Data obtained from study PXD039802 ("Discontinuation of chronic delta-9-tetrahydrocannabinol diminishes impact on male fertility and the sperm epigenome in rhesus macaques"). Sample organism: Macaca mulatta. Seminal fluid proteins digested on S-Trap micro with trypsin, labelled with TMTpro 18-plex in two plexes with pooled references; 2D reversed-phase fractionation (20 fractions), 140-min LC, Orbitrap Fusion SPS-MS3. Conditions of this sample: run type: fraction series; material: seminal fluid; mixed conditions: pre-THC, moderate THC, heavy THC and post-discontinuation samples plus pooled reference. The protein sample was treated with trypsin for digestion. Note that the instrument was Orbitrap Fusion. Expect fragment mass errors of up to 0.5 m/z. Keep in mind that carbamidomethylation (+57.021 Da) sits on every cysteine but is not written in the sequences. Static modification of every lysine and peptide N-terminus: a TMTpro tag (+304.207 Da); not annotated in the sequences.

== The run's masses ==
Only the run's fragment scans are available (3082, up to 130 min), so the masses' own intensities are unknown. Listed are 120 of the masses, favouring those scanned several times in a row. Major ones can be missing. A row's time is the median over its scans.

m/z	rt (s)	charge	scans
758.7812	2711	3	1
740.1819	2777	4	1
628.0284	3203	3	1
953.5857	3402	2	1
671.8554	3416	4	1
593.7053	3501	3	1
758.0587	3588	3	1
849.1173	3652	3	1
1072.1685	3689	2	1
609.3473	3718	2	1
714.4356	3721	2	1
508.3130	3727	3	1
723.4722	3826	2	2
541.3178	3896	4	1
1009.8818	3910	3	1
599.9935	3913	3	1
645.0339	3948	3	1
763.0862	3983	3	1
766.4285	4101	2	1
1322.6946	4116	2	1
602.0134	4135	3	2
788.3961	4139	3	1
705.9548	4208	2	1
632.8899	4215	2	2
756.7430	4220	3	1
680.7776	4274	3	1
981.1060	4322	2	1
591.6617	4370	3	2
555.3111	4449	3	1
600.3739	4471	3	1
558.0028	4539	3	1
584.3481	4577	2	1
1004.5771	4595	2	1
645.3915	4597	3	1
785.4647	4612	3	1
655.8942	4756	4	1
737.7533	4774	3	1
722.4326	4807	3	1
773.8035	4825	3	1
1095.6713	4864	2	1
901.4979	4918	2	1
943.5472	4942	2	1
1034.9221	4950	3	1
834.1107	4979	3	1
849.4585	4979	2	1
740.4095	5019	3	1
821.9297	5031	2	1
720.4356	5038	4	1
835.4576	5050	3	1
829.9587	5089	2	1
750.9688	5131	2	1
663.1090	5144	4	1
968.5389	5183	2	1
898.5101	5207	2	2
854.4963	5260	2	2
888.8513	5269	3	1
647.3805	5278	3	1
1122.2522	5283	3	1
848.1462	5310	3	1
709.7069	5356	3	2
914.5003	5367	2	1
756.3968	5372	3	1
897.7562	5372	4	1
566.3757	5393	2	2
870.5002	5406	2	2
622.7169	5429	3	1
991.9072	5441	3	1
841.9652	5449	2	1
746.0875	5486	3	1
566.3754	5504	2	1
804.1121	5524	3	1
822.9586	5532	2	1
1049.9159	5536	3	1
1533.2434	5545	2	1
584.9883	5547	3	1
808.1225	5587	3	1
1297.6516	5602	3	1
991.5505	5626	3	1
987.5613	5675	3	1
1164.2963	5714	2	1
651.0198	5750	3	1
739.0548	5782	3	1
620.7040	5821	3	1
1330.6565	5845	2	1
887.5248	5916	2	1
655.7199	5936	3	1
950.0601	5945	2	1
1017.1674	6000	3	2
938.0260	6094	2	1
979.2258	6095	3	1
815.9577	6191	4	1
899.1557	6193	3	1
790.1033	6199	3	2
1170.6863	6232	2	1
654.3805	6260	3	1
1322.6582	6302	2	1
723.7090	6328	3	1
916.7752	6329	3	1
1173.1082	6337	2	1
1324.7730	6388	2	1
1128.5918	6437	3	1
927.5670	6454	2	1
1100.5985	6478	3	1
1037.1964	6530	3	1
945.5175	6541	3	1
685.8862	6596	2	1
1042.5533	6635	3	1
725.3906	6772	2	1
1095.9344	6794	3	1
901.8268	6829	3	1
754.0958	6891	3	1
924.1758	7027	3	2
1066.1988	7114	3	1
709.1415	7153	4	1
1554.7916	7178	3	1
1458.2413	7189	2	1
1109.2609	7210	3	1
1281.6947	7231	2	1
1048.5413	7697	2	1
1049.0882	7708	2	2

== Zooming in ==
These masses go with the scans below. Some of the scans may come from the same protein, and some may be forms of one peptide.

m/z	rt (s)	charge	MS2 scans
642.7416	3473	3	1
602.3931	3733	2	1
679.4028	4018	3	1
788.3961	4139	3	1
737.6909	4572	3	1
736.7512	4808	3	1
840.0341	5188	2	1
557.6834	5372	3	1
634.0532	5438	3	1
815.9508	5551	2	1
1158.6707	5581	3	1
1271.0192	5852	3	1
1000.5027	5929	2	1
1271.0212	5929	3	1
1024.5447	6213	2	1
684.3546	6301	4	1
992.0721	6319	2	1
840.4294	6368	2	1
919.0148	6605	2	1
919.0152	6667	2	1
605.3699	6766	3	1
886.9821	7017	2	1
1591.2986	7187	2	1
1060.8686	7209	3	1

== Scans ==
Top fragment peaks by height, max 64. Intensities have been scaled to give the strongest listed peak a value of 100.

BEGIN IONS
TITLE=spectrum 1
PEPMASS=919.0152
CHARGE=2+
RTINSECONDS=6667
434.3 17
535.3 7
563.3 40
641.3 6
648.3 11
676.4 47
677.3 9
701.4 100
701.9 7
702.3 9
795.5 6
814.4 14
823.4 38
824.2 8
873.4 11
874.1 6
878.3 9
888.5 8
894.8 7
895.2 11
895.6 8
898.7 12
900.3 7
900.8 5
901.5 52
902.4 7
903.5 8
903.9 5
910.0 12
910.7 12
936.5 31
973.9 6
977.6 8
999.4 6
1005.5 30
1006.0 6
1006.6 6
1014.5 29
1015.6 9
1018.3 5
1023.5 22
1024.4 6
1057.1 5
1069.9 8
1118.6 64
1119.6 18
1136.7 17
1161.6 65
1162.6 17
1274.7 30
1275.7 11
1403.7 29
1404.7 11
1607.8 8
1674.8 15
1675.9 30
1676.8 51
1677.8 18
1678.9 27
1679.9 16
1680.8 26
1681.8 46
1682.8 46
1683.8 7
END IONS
Plausible peptides:
1. EEIFLSIPCVLGR: 0.99
Protein: L-lactate dehydrogenase (LDHC, F6R1L3)
Identified fragments: 434.3 is b1, 535.3 is a2, 563.3 is b2, 648.3 is a3, 676.4 is b3, 677.3 is b3 13C, 701.4 is y6, 795.5 is a4, 814.4 is y7, 823.4 is b4, 901.5 is y8, 902.4 is y8 13C, 910.0 is precursor-18^2+, 936.5 is b5, 1005.5 is b6-18, 1014.5 is y9, 1015.6 is y9 13C, 1023.5 is b6, 1024.4 is b6 13C, 1118.6 is b7-18, 1119.6 is b7-18 13C, 1136.7 is b7, 1161.6 is y10, 1162.6 is y10 13C, 1274.7 is y11, 1275.7 is y11 13C, 1403.7 is y12, 1404.7 is y12 13C

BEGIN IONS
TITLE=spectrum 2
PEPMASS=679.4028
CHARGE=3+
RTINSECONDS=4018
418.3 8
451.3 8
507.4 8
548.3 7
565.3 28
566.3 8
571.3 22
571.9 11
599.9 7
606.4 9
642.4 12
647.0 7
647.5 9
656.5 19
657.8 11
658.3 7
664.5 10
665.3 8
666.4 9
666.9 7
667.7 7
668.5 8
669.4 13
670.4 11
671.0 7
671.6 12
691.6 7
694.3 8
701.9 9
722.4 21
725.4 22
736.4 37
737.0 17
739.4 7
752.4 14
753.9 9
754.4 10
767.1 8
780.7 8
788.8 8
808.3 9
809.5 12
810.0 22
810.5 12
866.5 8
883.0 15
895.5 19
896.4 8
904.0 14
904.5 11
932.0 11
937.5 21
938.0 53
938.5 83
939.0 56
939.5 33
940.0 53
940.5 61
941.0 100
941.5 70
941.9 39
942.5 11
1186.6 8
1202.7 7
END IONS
Plausible peptides:
1. LKYQGLCPPVPR: 0.99
Protein: Angiotensin-converting enzyme (ACE, A0A1D5R9B8)
Identified fragments: 418.3 is b1, 451.3 is y4-17, 507.4 is b3^2+, 548.3 is y5-17, 565.3 is y5, 566.3 is y5 13C, 571.3 is b4^2+, 599.9 is b5^2+, 647.5 is b6-18^2+, 656.5 is b6^2+, 725.4 is y6, 736.4 is b7^2+, 810.0 is y11^2+, 883.0 is b10^2+, 895.5 is y8, 896.4 is y8 13C, 932.0 is b11^2+, 1186.6 is y10

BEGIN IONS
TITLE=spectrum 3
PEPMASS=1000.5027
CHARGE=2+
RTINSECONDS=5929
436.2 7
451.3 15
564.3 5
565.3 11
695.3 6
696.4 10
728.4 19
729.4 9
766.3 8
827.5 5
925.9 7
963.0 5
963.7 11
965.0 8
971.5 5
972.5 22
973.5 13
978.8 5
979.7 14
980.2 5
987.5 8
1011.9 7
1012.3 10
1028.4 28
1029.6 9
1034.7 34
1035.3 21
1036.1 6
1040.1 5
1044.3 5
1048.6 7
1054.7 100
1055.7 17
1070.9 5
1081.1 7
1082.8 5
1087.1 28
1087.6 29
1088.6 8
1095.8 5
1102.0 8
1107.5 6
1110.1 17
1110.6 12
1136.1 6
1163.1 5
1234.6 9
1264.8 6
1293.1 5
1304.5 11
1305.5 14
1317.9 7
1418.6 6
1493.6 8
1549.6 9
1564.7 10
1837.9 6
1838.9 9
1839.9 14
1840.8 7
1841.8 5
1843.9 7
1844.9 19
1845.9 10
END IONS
Plausible peptides:
1. MAGMAFDFENMK: 0.99
Protein: Rab GDP dissociation inhibitor (GDI1, A0A1D5Q262)
Identified fragments: 436.2 is b1, 451.3 is y1, 565.3 is y2-17, 695.3 is b4, 696.4 is y3, 766.3 is b5, 972.5 is y5, 973.5 is y5 13C, 1028.4 is b7, 1029.6 is b7 13C, 1087.6 is y6, 1088.6 is y6 13C, 1234.6 is y7, 1304.5 is b9, 1305.5 is y8, 1493.6 is y10, 1549.6 is b11, 1564.7 is y11

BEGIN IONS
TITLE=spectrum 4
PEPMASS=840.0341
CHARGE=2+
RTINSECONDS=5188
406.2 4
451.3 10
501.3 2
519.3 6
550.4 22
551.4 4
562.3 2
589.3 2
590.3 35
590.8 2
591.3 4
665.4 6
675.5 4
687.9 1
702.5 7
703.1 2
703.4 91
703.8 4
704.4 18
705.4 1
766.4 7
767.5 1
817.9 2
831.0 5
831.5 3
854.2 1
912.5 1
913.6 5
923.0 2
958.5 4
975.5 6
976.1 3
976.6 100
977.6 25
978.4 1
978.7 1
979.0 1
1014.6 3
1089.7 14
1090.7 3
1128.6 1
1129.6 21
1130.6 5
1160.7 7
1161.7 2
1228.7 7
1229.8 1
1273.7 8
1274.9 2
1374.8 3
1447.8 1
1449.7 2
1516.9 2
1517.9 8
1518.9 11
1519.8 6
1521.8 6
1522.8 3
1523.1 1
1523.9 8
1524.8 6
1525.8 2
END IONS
Plausible peptides:
1. TLAIPLTDVK: 0.99
Protein: Protein-glutamine gamma-glutamyltransferase 4 (TGM4, A0A5F8AHV0)
Identified fragments: 406.2 is b1, 451.3 is y1, 501.3 is b2-18, 519.3 is b2, 550.4 is y2, 551.4 is y2 13C, 562.3 is a3, 590.3 is b3, 665.4 is y3, 675.5 is a4, 703.4 is b4, 766.4 is y4, 767.5 is y4 13C, 831.0 is precursor-18^2+, 913.6 is b6, 958.5 is y6-18, 976.6 is y6, 977.6 is y6 13C, 1014.6 is b7, 1089.7 is y7, 1090.7 is y7 13C, 1129.6 is b8, 1130.6 is b8 13C, 1160.7 is y8, 1161.7 is y8 13C, 1228.7 is b9, 1229.8 is b9 13C, 1273.7 is y9

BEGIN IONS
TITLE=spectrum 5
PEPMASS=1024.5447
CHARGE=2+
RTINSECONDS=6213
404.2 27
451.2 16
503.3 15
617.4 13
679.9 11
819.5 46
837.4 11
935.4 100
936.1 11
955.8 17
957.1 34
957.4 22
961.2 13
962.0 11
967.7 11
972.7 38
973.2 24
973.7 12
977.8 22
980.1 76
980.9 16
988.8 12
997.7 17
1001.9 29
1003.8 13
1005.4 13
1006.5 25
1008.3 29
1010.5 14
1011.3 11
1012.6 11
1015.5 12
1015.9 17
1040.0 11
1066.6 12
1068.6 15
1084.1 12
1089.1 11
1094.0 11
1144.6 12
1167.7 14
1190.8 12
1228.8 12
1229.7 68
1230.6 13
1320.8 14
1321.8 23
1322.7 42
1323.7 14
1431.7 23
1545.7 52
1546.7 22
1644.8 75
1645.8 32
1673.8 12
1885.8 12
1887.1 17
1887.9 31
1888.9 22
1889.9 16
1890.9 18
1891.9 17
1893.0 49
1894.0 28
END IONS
Plausible peptides:
1. VVNSDYTQFALMLSR: 0.99
Protein: Epididymal-specific lipocalin-12 (EGK_07168, G7NEV7)
Identified fragments: 404.2 is b1, 503.3 is b2, 617.4 is b3, 819.5 is b5, 837.4 is y7, 1015.5 is precursor-18^2+, 1066.6 is y9, 1229.7 is y10, 1230.6 is y10 13C, 1431.7 is y12, 1545.7 is y13, 1546.7 is y13 13C, 1644.8 is y14, 1645.8 is y14 13C, 1673.8 is b12

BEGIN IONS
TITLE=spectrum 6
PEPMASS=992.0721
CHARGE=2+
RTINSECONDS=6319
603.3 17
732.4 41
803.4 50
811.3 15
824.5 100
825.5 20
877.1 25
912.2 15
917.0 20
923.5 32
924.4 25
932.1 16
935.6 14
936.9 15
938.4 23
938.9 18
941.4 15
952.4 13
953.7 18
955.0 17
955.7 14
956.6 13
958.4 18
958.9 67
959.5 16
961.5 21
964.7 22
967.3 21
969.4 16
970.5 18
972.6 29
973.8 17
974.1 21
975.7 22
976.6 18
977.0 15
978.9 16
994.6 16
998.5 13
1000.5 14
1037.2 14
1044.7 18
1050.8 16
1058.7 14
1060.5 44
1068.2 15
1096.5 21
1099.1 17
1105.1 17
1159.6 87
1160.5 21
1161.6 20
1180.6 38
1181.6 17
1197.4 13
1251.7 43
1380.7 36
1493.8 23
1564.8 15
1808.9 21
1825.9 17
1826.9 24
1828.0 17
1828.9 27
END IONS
Plausible peptides:
1. NALEAWAVPVVLGPSR: 0.99
Protein: Fucosyltransferase (A0A5F7ZJX0)
Identified fragments: 603.3 is b3, 732.4 is b4, 803.4 is b5, 824.5 is y8, 825.5 is y8 13C, 923.5 is y9, 924.4 is y9 13C, 961.5 is a6, 994.6 is y10, 1060.5 is b7, 1159.6 is b8, 1160.5 is b8 13C, 1180.6 is y11, 1181.6 is y11 13C, 1251.7 is y12, 1380.7 is y13, 1493.8 is y14, 1564.8 is y15, 1808.9 is b15

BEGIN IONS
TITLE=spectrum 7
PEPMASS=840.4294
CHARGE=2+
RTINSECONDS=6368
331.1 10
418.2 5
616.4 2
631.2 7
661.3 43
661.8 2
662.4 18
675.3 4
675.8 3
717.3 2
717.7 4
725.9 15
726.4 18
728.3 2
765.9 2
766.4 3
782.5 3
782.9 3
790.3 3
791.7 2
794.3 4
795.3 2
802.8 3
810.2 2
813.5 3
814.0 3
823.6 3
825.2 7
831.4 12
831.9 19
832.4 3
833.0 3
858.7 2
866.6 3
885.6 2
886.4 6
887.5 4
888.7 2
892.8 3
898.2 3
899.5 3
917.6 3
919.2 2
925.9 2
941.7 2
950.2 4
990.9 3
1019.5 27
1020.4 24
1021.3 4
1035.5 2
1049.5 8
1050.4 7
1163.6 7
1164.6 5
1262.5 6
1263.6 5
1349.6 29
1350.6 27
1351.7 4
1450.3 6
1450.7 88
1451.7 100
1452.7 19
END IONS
Plausible peptides:
1. LGWPQYNWTPN: 0.99
Protein: Angiotensin-converting enzyme (ACE, A0A1D5R9B8)
Identified fragments: 331.1 is y3, 418.2 is b1, 631.2 is y5, 661.3 is b3, 794.3 is y6, 795.3 is y6 13C, 831.4 is precursor-18^2+, 886.4 is b5, 887.5 is b5 13C, 1019.5 is y8, 1049.5 is b6, 1163.6 is b7, 1164.6 is b7 13C, 1262.5 is y10, 1263.6 is y10 13C, 1349.6 is b8, 1350.6 is b8 13C, 1450.7 is b9, 1451.7 is b9 13C

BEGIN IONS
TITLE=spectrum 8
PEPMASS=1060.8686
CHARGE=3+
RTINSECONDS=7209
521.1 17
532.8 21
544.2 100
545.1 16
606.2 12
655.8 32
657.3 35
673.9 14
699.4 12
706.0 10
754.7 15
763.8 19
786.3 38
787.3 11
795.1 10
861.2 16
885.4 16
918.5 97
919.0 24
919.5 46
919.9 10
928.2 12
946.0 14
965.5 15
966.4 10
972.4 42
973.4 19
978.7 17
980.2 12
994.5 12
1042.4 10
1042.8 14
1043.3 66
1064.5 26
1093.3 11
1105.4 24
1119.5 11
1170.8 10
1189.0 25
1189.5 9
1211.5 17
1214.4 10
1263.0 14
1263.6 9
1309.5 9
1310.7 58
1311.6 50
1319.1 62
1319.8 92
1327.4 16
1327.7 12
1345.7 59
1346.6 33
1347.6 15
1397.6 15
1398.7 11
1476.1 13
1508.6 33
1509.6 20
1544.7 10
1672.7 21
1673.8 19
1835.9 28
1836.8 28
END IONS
Plausible peptides:
1. EIMASEVFVSFQYPEFSVELPNTGR: 0.99
Protein: Protein-glutamine gamma-glutamyltransferase 4 (TGM4, A0A5F8AHV0)
Identified fragments: 532.8 is b7^2+, 544.2 is y5, 545.1 is y5 13C, 655.8 is b9^2+, 657.3 is y6, 699.4 is b10^2+, 754.7 is y13^2+, 786.3 is y7, 787.3 is y7 13C, 885.4 is y8, 918.5 is b13^2+, 965.5 is b6, 966.4 is b6 13C, 972.4 is y9, 973.4 is y9 13C, 1064.5 is b7, 1105.4 is b16^2+, 1119.5 is y10, 1189.0 is b18-18^2+, 1211.5 is b8, 1263.0 is b19^2+, 1310.7 is b9, 1311.6 is b9 13C, 1319.1 is b20^2+, 1345.7 is y12, 1346.6 is y12 13C, 1397.6 is b10, 1398.7 is b10 13C, 1508.6 is y13, 1509.6 is y13 13C, 1544.7 is b11, 1672.7 is b12, 1673.8 is b12 13C, 1835.9 is b13, 1836.8 is b13 13C

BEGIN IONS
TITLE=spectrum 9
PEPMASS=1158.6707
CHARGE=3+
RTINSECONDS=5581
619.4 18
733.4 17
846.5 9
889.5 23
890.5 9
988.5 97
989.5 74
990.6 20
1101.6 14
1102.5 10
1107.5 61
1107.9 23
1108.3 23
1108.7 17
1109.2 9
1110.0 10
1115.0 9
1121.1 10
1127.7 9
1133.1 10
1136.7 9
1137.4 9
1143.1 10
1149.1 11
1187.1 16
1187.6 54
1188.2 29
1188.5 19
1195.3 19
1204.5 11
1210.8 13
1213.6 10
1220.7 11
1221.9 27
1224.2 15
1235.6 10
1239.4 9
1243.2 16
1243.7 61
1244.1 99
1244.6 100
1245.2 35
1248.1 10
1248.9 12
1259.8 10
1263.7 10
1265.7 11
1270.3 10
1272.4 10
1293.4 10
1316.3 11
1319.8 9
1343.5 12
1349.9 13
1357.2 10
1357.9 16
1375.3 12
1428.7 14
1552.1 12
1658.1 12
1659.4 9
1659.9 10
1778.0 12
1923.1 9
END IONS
Plausible peptides:
1. DTIVLLCKPEPELNAAIPSANPAK: 0.90
Protein: Programmed cell death 6-interacting protein (EGK_12185, G7MK64)
Identified fragments: 619.4 is y3, 733.4 is y4 or b4, 846.5 is b5, 889.5 is b10^2+, 988.5 is y7, 989.5 is y7 13C, 1101.6 is y8 or b7-18, 1107.5 is b14-18^2+ or b14-17^2+, 1187.6 is b16^2+, 1244.1 is b17^2+, 1357.9 is y11, 1428.7 is b21^2+, 1778.0 is b10, 1923.1 is y16

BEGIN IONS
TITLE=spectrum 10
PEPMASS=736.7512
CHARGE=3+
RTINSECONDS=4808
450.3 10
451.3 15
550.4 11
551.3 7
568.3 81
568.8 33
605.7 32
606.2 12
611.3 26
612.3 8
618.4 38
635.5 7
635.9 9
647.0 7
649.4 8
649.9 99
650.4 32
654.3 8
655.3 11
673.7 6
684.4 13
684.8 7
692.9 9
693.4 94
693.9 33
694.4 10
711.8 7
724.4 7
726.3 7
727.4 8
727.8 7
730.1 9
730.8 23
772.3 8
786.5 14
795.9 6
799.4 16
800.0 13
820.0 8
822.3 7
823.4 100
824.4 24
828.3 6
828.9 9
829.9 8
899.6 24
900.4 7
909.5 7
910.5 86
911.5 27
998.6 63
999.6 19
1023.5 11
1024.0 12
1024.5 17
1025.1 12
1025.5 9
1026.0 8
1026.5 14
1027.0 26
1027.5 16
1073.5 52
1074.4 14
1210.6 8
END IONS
Plausible peptides:
1. SIIPAIVHYSPDCK: 0.99
Protein: L-lactate dehydrogenase (LDHC, F6R1L3)
Identified fragments: 451.3 is y1, 568.3 is b8^2+, 605.7 is y7^2+, 611.3 is y2, 612.3 is y2 13C, 618.4 is b3, 649.9 is b9^2+, 655.3 is y8^2+, 684.4 is b10-18^2+, 693.4 is b10^2+, 711.8 is y9^2+, 726.3 is y3, 730.8 is precursor-18^3+, 786.5 is b5, 795.9 is y11^2+, 799.4 is b12^2+, 823.4 is y4, 824.4 is y4 13C, 899.6 is b6, 900.4 is b6 13C, 909.5 is y13^2+, 910.5 is y5, 911.5 is y5 13C, 998.6 is b7, 999.6 is b7 13C, 1073.5 is y6, 1074.4 is y6 13C, 1210.6 is y7

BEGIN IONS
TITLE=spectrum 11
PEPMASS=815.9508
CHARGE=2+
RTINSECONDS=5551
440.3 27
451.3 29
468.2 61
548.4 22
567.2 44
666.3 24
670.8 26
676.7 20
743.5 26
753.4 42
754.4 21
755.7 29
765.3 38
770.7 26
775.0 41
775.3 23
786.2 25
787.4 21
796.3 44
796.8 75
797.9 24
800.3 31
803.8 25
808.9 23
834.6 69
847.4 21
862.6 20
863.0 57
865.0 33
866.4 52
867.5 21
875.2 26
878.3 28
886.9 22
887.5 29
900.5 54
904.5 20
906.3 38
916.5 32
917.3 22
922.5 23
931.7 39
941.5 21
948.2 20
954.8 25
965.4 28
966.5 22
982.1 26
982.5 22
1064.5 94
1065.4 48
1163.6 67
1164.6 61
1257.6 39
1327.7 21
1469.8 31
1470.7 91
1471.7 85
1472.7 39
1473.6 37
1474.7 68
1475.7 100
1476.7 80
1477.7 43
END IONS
Plausible peptides:
1. YVWLVYEQAR: 0.99
Protein: Phosphatidylethanolamine-binding protein 1 (PEBP1, A0A1D5QFC1)
Identified fragments: 440.3 is a1, 468.2 is b1, 567.2 is b2, 666.3 is y5, 753.4 is b3, 754.4 is b3 13C, 765.3 is y6, 866.4 is b4, 867.5 is b4 13C, 1064.5 is y8, 1065.4 is y8 13C, 1163.6 is y9, 1164.6 is y9 13C, 1257.6 is b7

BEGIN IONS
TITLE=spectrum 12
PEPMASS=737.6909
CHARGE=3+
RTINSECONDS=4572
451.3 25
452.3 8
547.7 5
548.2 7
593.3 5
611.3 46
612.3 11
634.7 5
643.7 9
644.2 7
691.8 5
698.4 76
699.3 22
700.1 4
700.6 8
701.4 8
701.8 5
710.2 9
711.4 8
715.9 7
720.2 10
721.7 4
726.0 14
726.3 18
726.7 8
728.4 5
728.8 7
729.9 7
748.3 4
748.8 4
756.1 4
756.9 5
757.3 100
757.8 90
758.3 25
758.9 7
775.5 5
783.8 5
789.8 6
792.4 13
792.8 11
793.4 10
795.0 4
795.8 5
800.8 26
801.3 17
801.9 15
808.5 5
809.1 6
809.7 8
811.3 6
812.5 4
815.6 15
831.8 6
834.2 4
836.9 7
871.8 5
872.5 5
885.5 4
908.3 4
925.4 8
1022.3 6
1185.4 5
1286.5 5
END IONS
Plausible peptides:
1. FYCSCYTNLSCK: 0.99
Protein: Hyaluronidase (EGK_14090, A0A8J8Y560)
Identified fragments: 451.3 is y1, 611.3 is y2, 612.3 is y2 13C, 643.7 is b7^2+, 698.4 is y3, 699.3 is y3 13C, 757.3 is b9^2+, 775.5 is b3, 800.8 is b10^2+, 811.3 is y4, 925.4 is y5, 1022.3 is b5, 1185.4 is b6, 1286.5 is b7

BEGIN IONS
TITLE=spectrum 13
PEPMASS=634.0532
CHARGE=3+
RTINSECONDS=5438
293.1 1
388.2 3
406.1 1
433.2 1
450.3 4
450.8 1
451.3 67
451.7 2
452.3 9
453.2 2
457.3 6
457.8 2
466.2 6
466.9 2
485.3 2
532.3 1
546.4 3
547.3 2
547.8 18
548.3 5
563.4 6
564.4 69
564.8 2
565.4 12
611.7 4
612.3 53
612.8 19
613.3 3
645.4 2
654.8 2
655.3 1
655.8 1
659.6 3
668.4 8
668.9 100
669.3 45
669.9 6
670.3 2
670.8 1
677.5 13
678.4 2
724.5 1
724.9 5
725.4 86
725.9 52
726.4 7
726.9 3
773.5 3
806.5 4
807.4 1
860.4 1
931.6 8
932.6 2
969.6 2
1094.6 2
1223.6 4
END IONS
Plausible peptides:
1. QVIQSAYEIIK: 0.99
Protein: L-lactate dehydrogenase (LDHC, F6R1L3)
Identified fragments: 451.3 is y1, 457.3 is b6-18^2+, 466.2 is b6^2+, 485.3 is y5^2+, 532.3 is b2, 546.4 is y2-18, 547.3 is y2-18 13C, 547.8 is b7^2+, 564.4 is y2, 564.8 is y7^2+, 612.3 is b8^2+, 645.4 is b3, 668.9 is b9^2+, 677.5 is y3, 678.4 is y3 13C, 725.4 is b10^2+, 773.5 is b4, 806.5 is y4, 807.4 is y4 13C, 860.4 is b5, 931.6 is b6, 932.6 is b6 13C, 969.6 is y5, 1094.6 is b7, 1223.6 is b8

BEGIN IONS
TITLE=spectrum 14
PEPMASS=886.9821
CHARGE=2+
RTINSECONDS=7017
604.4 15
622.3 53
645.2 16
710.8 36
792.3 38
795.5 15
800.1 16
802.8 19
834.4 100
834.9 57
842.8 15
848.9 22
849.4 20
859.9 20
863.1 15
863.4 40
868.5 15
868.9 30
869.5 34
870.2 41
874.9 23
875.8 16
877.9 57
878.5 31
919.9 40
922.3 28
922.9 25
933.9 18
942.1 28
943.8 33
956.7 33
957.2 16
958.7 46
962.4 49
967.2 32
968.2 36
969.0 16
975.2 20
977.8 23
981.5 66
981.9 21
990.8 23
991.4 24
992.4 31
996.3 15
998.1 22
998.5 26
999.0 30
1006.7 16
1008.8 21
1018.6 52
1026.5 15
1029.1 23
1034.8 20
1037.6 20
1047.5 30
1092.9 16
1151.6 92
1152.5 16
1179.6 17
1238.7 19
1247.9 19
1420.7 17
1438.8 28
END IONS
Plausible peptides:
1. FSLESLGISSLQTS: 0.45
Protein: Protein-glutamine gamma-glutamyltransferase 4 (TGM4, A0A5F8AHV0), if the peptide is right
Identified fragments: 622.3 is y6, 792.3 is y8, 868.5 is b5, 877.9 is precursor-18^2+, 981.5 is b6, 992.4 is y10, 1151.6 is b8, 1152.5 is b8 13C, 1238.7 is b9, 1420.7 is b11-18, 1438.8 is b11

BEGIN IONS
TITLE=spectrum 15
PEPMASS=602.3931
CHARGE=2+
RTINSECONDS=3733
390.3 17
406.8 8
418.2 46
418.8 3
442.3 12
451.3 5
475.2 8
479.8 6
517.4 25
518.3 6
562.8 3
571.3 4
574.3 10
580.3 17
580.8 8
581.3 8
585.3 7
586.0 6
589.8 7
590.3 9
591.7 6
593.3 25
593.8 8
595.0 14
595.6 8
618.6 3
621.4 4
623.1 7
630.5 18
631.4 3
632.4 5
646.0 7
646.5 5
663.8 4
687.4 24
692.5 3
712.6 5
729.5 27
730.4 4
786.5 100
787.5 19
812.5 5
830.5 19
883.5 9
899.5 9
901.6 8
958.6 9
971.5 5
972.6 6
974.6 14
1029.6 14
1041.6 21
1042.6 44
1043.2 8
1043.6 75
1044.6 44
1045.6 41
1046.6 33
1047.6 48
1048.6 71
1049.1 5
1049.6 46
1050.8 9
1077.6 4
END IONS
Plausible peptides:
1. IVIVTAGAR: 0.99
Protein: L-lactate dehydrogenase (LDHC, F6R1L3)
Identified fragments: 390.3 is a1, 418.2 is b1, 475.2 is y5, 517.4 is b2, 518.3 is b2 13C, 574.3 is y6, 593.3 is precursor-18^2+, 630.5 is b3, 631.4 is b3 13C, 687.4 is y7, 729.5 is b4, 730.4 is b4 13C, 786.5 is y8, 787.5 is y8 13C, 812.5 is b5-18, 830.5 is b5, 883.5 is b6-18, 901.6 is b6, 958.6 is b7, 1029.6 is b8

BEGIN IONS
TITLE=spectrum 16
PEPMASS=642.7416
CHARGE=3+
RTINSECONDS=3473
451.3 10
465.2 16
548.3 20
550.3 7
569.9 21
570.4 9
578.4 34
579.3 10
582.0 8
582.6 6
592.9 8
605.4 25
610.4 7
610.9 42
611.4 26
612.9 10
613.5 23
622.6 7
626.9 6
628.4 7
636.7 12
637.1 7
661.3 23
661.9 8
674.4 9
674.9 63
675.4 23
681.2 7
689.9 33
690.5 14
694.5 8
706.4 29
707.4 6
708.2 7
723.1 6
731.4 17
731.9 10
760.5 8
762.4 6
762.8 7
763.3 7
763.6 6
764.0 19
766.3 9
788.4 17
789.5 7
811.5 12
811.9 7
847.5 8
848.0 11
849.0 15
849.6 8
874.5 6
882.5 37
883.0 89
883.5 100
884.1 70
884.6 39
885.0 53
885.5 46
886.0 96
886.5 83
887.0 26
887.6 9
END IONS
Plausible peptides:
1. CIPIKTGPK: 0.99
Protein: Protein-glutamine gamma-glutamyltransferase 4 (TGM4, A0A5F8AHV0)
Identified fragments: 451.3 is y1, 465.2 is b1, 548.3 is y2, 550.3 is a2, 569.9 is y5^2+, 578.4 is b2, 579.3 is b2 13C, 605.4 is y3, 610.9 is b5^2+, 636.7 is precursor-18^3+, 661.3 is b6^2+, 674.9 is y7^2+, 689.9 is b7^2+, 706.4 is y4, 707.4 is y4 13C, 731.4 is y8^2+, 788.4 is b4, 789.5 is b4 13C

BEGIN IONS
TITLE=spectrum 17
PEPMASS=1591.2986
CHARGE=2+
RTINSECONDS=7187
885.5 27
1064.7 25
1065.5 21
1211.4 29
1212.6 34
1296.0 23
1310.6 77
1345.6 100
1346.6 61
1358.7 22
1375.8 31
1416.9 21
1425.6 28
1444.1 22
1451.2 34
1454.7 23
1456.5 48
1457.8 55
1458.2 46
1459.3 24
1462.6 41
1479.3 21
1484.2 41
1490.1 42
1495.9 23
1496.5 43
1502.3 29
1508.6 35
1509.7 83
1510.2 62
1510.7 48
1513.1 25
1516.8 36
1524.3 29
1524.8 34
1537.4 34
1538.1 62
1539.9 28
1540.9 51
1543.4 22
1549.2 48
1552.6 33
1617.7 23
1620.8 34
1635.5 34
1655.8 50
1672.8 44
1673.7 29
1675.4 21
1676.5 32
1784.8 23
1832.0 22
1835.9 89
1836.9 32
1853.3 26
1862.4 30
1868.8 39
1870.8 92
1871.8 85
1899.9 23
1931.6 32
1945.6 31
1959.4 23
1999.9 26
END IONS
Plausible peptides:
1. EIMASEVFVSFQYPEFSVELPNTGR with an M+1 precursor: 0.55
2. EIMASEVFVSFQYPEFSVELPN[+0.9840]TGR: 0.25
Protein: Protein-glutamine gamma-glutamyltransferase 4 (TGM4, A0A5F8AHV0), if the peptide is right
Identified fragments (best match): 885.5 is y8, 1064.7 is b7, 1065.5 is b7 13C, 1211.4 is b8, 1310.6 is b9, 1345.6 is y12, 1346.6 is y12 13C, 1508.6 is y13, 1672.8 is b12, 1673.7 is b12 13C, 1835.9 is b13, 1836.9 is b13 13C, 1870.8 is y16, 1871.8 is y16 13C

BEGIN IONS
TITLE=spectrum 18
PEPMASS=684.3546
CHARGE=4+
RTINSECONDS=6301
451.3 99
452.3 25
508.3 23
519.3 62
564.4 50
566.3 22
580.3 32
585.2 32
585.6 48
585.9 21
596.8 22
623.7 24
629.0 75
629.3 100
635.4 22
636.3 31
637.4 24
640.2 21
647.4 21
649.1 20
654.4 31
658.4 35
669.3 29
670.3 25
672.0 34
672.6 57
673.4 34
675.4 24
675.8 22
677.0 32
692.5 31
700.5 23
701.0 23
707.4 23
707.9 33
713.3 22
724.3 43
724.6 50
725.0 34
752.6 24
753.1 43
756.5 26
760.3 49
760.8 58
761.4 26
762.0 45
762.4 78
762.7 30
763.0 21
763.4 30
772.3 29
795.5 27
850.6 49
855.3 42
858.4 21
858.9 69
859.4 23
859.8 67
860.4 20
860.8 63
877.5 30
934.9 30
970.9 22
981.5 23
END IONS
Plausible peptides: unassigned

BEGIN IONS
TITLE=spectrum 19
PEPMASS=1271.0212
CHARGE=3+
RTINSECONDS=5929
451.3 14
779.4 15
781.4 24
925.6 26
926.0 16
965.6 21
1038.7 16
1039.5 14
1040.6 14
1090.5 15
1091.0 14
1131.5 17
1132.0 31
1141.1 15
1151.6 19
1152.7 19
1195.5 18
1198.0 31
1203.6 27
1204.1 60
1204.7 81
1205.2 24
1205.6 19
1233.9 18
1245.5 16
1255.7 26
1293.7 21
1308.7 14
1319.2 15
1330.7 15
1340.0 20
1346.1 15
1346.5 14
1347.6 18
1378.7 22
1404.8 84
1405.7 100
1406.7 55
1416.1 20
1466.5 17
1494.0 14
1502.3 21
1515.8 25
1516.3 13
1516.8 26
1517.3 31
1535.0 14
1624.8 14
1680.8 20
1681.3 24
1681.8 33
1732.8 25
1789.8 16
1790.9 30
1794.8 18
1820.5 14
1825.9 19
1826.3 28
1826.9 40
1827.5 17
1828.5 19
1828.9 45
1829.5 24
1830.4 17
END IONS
Plausible peptides:
1. FSLESLGISSLQTSEHGTVQPGETIQSQIK with an M+1 precursor: 0.45
2. FSLESLGISSLQTSEHGTVQPGETIQ[+0.9840]SQIK: 0.15
3. FSLESLGISSLQTSEHGTVQ[+0.9840]PGETIQSQIK: 0.10
4. FSLESLGISSLQ[+0.9840]TSEHGTVQPGETIQSQIK: 0.05
Protein: Protein-glutamine gamma-glutamyltransferase 4 (TGM4, A0A5F8AHV0), if the peptide is right
Identified fragments (best match): 451.3 is y1, 779.4 is y4, 781.4 is b4, 1038.7 is b7, 1090.5 is b18^2+, 1151.6 is b8, 1204.1 is b20^2+, 1404.8 is y10, 1516.3 is b26^2+, 1680.8 is b29^2+, 1732.8 is y13, 1789.8 is y14

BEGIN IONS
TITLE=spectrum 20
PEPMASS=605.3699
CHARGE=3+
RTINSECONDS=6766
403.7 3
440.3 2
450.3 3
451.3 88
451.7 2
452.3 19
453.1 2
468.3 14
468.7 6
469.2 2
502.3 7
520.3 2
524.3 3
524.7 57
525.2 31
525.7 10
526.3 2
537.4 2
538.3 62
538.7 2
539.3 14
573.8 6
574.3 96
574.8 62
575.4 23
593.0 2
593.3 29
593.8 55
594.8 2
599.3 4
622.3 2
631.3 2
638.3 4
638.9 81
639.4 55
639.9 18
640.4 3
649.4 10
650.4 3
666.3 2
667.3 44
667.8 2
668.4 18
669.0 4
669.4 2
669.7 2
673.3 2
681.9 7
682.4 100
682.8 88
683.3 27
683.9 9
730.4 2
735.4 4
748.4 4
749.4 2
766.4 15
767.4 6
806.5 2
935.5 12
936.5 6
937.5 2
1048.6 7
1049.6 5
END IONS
Plausible peptides:
1. GFIIAEIVESK: 0.98
Protein: Protein-glutamine gamma-glutamyltransferase 4 (TGM4, A0A5F8AHV0)
Identified fragments: 403.7 is b5^2+, 451.3 is y1, 468.3 is b6^2+, 520.3 is y2-18, 524.7 is b7^2+, 538.3 is y2, 574.3 is b8^2+, 622.3 is b3, 638.9 is b9^2+, 649.4 is y3-18, 667.3 is y3, 673.3 is b10-18^2+, 682.4 is b10^2+, 735.4 is b4, 748.4 is y4-18, 749.4 is y4-18 13C, 766.4 is y4, 767.4 is y4 13C, 806.5 is b5, 935.5 is b6, 936.5 is b6 13C, 1048.6 is b7, 1049.6 is b7 13C

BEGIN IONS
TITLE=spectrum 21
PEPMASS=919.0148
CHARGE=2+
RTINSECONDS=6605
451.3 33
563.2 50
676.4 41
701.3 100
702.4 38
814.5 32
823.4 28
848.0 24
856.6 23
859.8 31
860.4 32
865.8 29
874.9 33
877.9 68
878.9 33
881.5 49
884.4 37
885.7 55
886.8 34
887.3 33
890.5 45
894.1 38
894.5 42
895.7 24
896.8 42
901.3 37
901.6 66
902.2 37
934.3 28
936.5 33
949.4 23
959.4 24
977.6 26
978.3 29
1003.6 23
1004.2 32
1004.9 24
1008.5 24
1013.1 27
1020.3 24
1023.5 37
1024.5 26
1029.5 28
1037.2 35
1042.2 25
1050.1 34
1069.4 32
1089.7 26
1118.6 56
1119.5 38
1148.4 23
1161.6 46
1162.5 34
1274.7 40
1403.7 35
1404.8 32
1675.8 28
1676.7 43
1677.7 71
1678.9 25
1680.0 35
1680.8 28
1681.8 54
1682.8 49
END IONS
Same precursor as scan 1. Shared peaks include scan 1's b5, b6, y6, y7, y8, y10, y11 and y12.
Plausible peptides:
1. EEIFLSIPCVLGR: 0.99
Protein: L-lactate dehydrogenase (LDHC, F6R1L3)
Identified fragments: 451.3 is y8^2+, 563.2 is b2, 676.4 is b3, 701.3 is y6, 702.4 is y6 13C, 814.5 is y7, 823.4 is b4, 901.6 is y8, 936.5 is b5, 1023.5 is b6, 1024.5 is b6 13C, 1118.6 is b7-18, 1119.5 is b7-18 13C, 1161.6 is y10, 1162.5 is y10 13C, 1274.7 is y11, 1403.7 is y12, 1404.8 is y12 13C

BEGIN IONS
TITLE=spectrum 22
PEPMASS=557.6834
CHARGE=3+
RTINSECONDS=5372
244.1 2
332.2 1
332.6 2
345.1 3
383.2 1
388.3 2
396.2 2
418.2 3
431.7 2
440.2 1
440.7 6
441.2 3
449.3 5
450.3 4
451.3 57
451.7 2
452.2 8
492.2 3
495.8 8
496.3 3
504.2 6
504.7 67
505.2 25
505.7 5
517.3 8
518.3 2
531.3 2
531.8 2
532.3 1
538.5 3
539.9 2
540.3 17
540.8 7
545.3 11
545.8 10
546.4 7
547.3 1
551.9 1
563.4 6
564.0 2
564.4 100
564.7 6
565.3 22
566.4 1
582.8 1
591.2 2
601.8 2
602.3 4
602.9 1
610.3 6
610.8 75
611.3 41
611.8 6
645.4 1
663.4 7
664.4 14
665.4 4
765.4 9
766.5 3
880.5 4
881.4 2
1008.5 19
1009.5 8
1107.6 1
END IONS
Plausible peptides:
1. LVFTDQVLK: 0.99
Protein: Hyaluronidase (EGK_14090, A0A8J8Y560)
Identified fragments: 418.2 is b1, 431.7 is b5-18^2+, 440.7 is b5^2+, 451.3 is y1, 504.2 is y6^2+, 505.2 is b6^2+, 517.3 is b2, 518.3 is b2 13C, 545.3 is b7-18^2+, 564.4 is y2, 601.8 is b8-18^2+, 610.8 is b8^2+, 663.4 is y3, 664.4 is b3, 665.4 is b3 13C, 765.4 is b4, 766.5 is b4 13C, 880.5 is b5, 881.4 is b5 13C, 1008.5 is b6, 1009.5 is b6 13C, 1107.6 is b7

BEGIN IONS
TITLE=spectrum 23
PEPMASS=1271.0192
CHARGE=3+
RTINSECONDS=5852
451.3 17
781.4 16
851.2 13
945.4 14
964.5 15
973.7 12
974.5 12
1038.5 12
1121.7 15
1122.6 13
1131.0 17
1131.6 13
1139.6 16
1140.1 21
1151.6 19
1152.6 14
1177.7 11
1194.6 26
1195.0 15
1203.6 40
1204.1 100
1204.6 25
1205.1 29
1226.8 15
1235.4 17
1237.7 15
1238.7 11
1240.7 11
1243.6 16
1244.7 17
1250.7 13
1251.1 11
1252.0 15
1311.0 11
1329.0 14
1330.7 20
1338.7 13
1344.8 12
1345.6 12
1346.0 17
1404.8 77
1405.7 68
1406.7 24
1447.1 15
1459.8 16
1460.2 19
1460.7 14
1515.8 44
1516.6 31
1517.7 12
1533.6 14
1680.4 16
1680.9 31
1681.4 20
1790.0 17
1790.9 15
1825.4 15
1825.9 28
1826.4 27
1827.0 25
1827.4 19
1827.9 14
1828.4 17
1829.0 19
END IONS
Plausible peptides:
1. FSLESLGISSLQTSEHGTVQ[+0.9840]PGETIQSQIK: 0.35
2. FSLESLGISSLQ[+0.9840]TSEHGTVQPGETIQSQIK: 0.35
3. FSLESLGISSLQTSEHGTVQPGETIQ[+0.9840]SQIK: 0.05
Protein: Protein-glutamine gamma-glutamyltransferase 4 (TGM4, A0A5F8AHV0), if the peptide is right
Identified fragments (best match): 451.3 is y1, 781.4 is b4, 964.5 is y15^2+, 1038.5 is b7, 1121.7 is y7, 1122.6 is y7 13C, 1140.1 is b19^2+, 1151.6 is b8, 1152.6 is b8 13C, 1204.1 is b20^2+, 1243.6 is y20^2+ or b21-18^2+, 1250.7 is y8, 1330.7 is y22^2+, 1346.0 is b23^2+, 1404.8 is y10, 1405.7 is y10 13C, 1515.8 is y26^2+, 1533.6 is y11, 1680.4 is y29^2+

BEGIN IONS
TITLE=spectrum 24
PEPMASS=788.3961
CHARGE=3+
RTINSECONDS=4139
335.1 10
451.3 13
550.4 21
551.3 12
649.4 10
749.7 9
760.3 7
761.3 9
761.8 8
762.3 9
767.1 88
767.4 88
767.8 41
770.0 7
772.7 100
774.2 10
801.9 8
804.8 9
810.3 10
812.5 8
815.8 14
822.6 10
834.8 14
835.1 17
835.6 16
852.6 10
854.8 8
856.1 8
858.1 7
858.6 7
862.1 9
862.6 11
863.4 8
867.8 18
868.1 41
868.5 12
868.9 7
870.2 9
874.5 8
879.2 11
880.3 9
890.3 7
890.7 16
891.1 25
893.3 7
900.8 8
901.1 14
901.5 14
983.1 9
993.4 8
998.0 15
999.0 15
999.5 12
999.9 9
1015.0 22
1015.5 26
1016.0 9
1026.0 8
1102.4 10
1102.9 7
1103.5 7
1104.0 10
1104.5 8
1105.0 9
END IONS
Plausible peptides: none found

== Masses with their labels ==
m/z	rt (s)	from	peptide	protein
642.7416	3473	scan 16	CIPIKTGPK	TGM4
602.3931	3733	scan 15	IVIVTAGAR	LDHC
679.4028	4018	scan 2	LKYQGLCPPVPR	ACE
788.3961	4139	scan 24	unknown	-
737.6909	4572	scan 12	FYCSCYTNLSCK	Hyaluronidase (A0A8J8Y560)
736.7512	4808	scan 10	SIIPAIVHYSPDCK	LDHC
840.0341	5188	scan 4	TLAIPLTDVK	TGM4
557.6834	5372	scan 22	LVFTDQVLK	Hyaluronidase (A0A8J8Y560)
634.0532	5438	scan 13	QVIQSAYEIIK	LDHC
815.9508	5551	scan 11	YVWLVYEQAR	PEBP1
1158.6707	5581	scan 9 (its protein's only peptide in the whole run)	DTIVLLCKPEPELNAAIPSANPAK	Programmed cell death 6-interacting protein (G7MK64) (rests on one peptide)
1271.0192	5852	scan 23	FSLESLGISSLQTSEHGTVQ[+0.9840]PGETIQSQIK (only a guess)	TGM4, if the peptide is right
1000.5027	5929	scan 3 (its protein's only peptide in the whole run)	MAGMAFDFENMK	GDI1 (rests on one peptide)
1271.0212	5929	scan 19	FSLESLGISSLQTSEHGTVQPGETIQSQIK with an M+1 precursor (only a guess)	TGM4, if the peptide is right
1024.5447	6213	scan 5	VVNSDYTQFALMLSR	Epididymal-specific lipocalin-12 (G7NEV7)
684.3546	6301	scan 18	unknown	-
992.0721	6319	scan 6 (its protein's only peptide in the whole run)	NALEAWAVPVVLGPSR	Fucosyltransferase (A0A5F7ZJX0) (rests on one peptide)
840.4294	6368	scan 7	LGWPQYNWTPN	ACE
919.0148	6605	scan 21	EEIFLSIPCVLGR	LDHC
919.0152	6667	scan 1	EEIFLSIPCVLGR	LDHC
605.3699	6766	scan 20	GFIIAEIVESK	TGM4
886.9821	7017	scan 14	FSLESLGISSLQTS (only a guess)	TGM4, if the peptide is right
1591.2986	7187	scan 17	EIMASEVFVSFQYPEFSVELPNTGR with an M+1 precursor (uncertain)	TGM4, if the peptide is right
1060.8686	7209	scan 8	EIMASEVFVSFQYPEFSVELPNTGR	TGM4

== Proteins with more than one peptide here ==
- Scans 1, 10, 13, 15 and 21: 4 peptides of L-lactate dehydrogenase (LDHC, F6R1L3). These scans cover residues 109-117, 137-150, 251-261 and 303-315 of its 343 residues.
- Scans 2 and 7: 2 peptides of Angiotensin-converting enzyme (ACE, A0A1D5R9B8). These scans cover residues 1096-1107 and 1220-1230 of its 1307 residues.
- Scans 4, 8, 16 and 20: 4 peptides of Protein-glutamine gamma-glutamyltransferase 4 (TGM4, A0A5F8AHV0). These scans cover residues 563-598, 612-621 and 652-660 of its 684 residues. Scans 14, 17, 19 and 23 may belong here too.
- Scans 12 and 22: 2 peptides of Hyaluronidase (EGK_14090, A0A8J8Y560). These scans cover residues 306-314 and 433-444 of its 512 residues.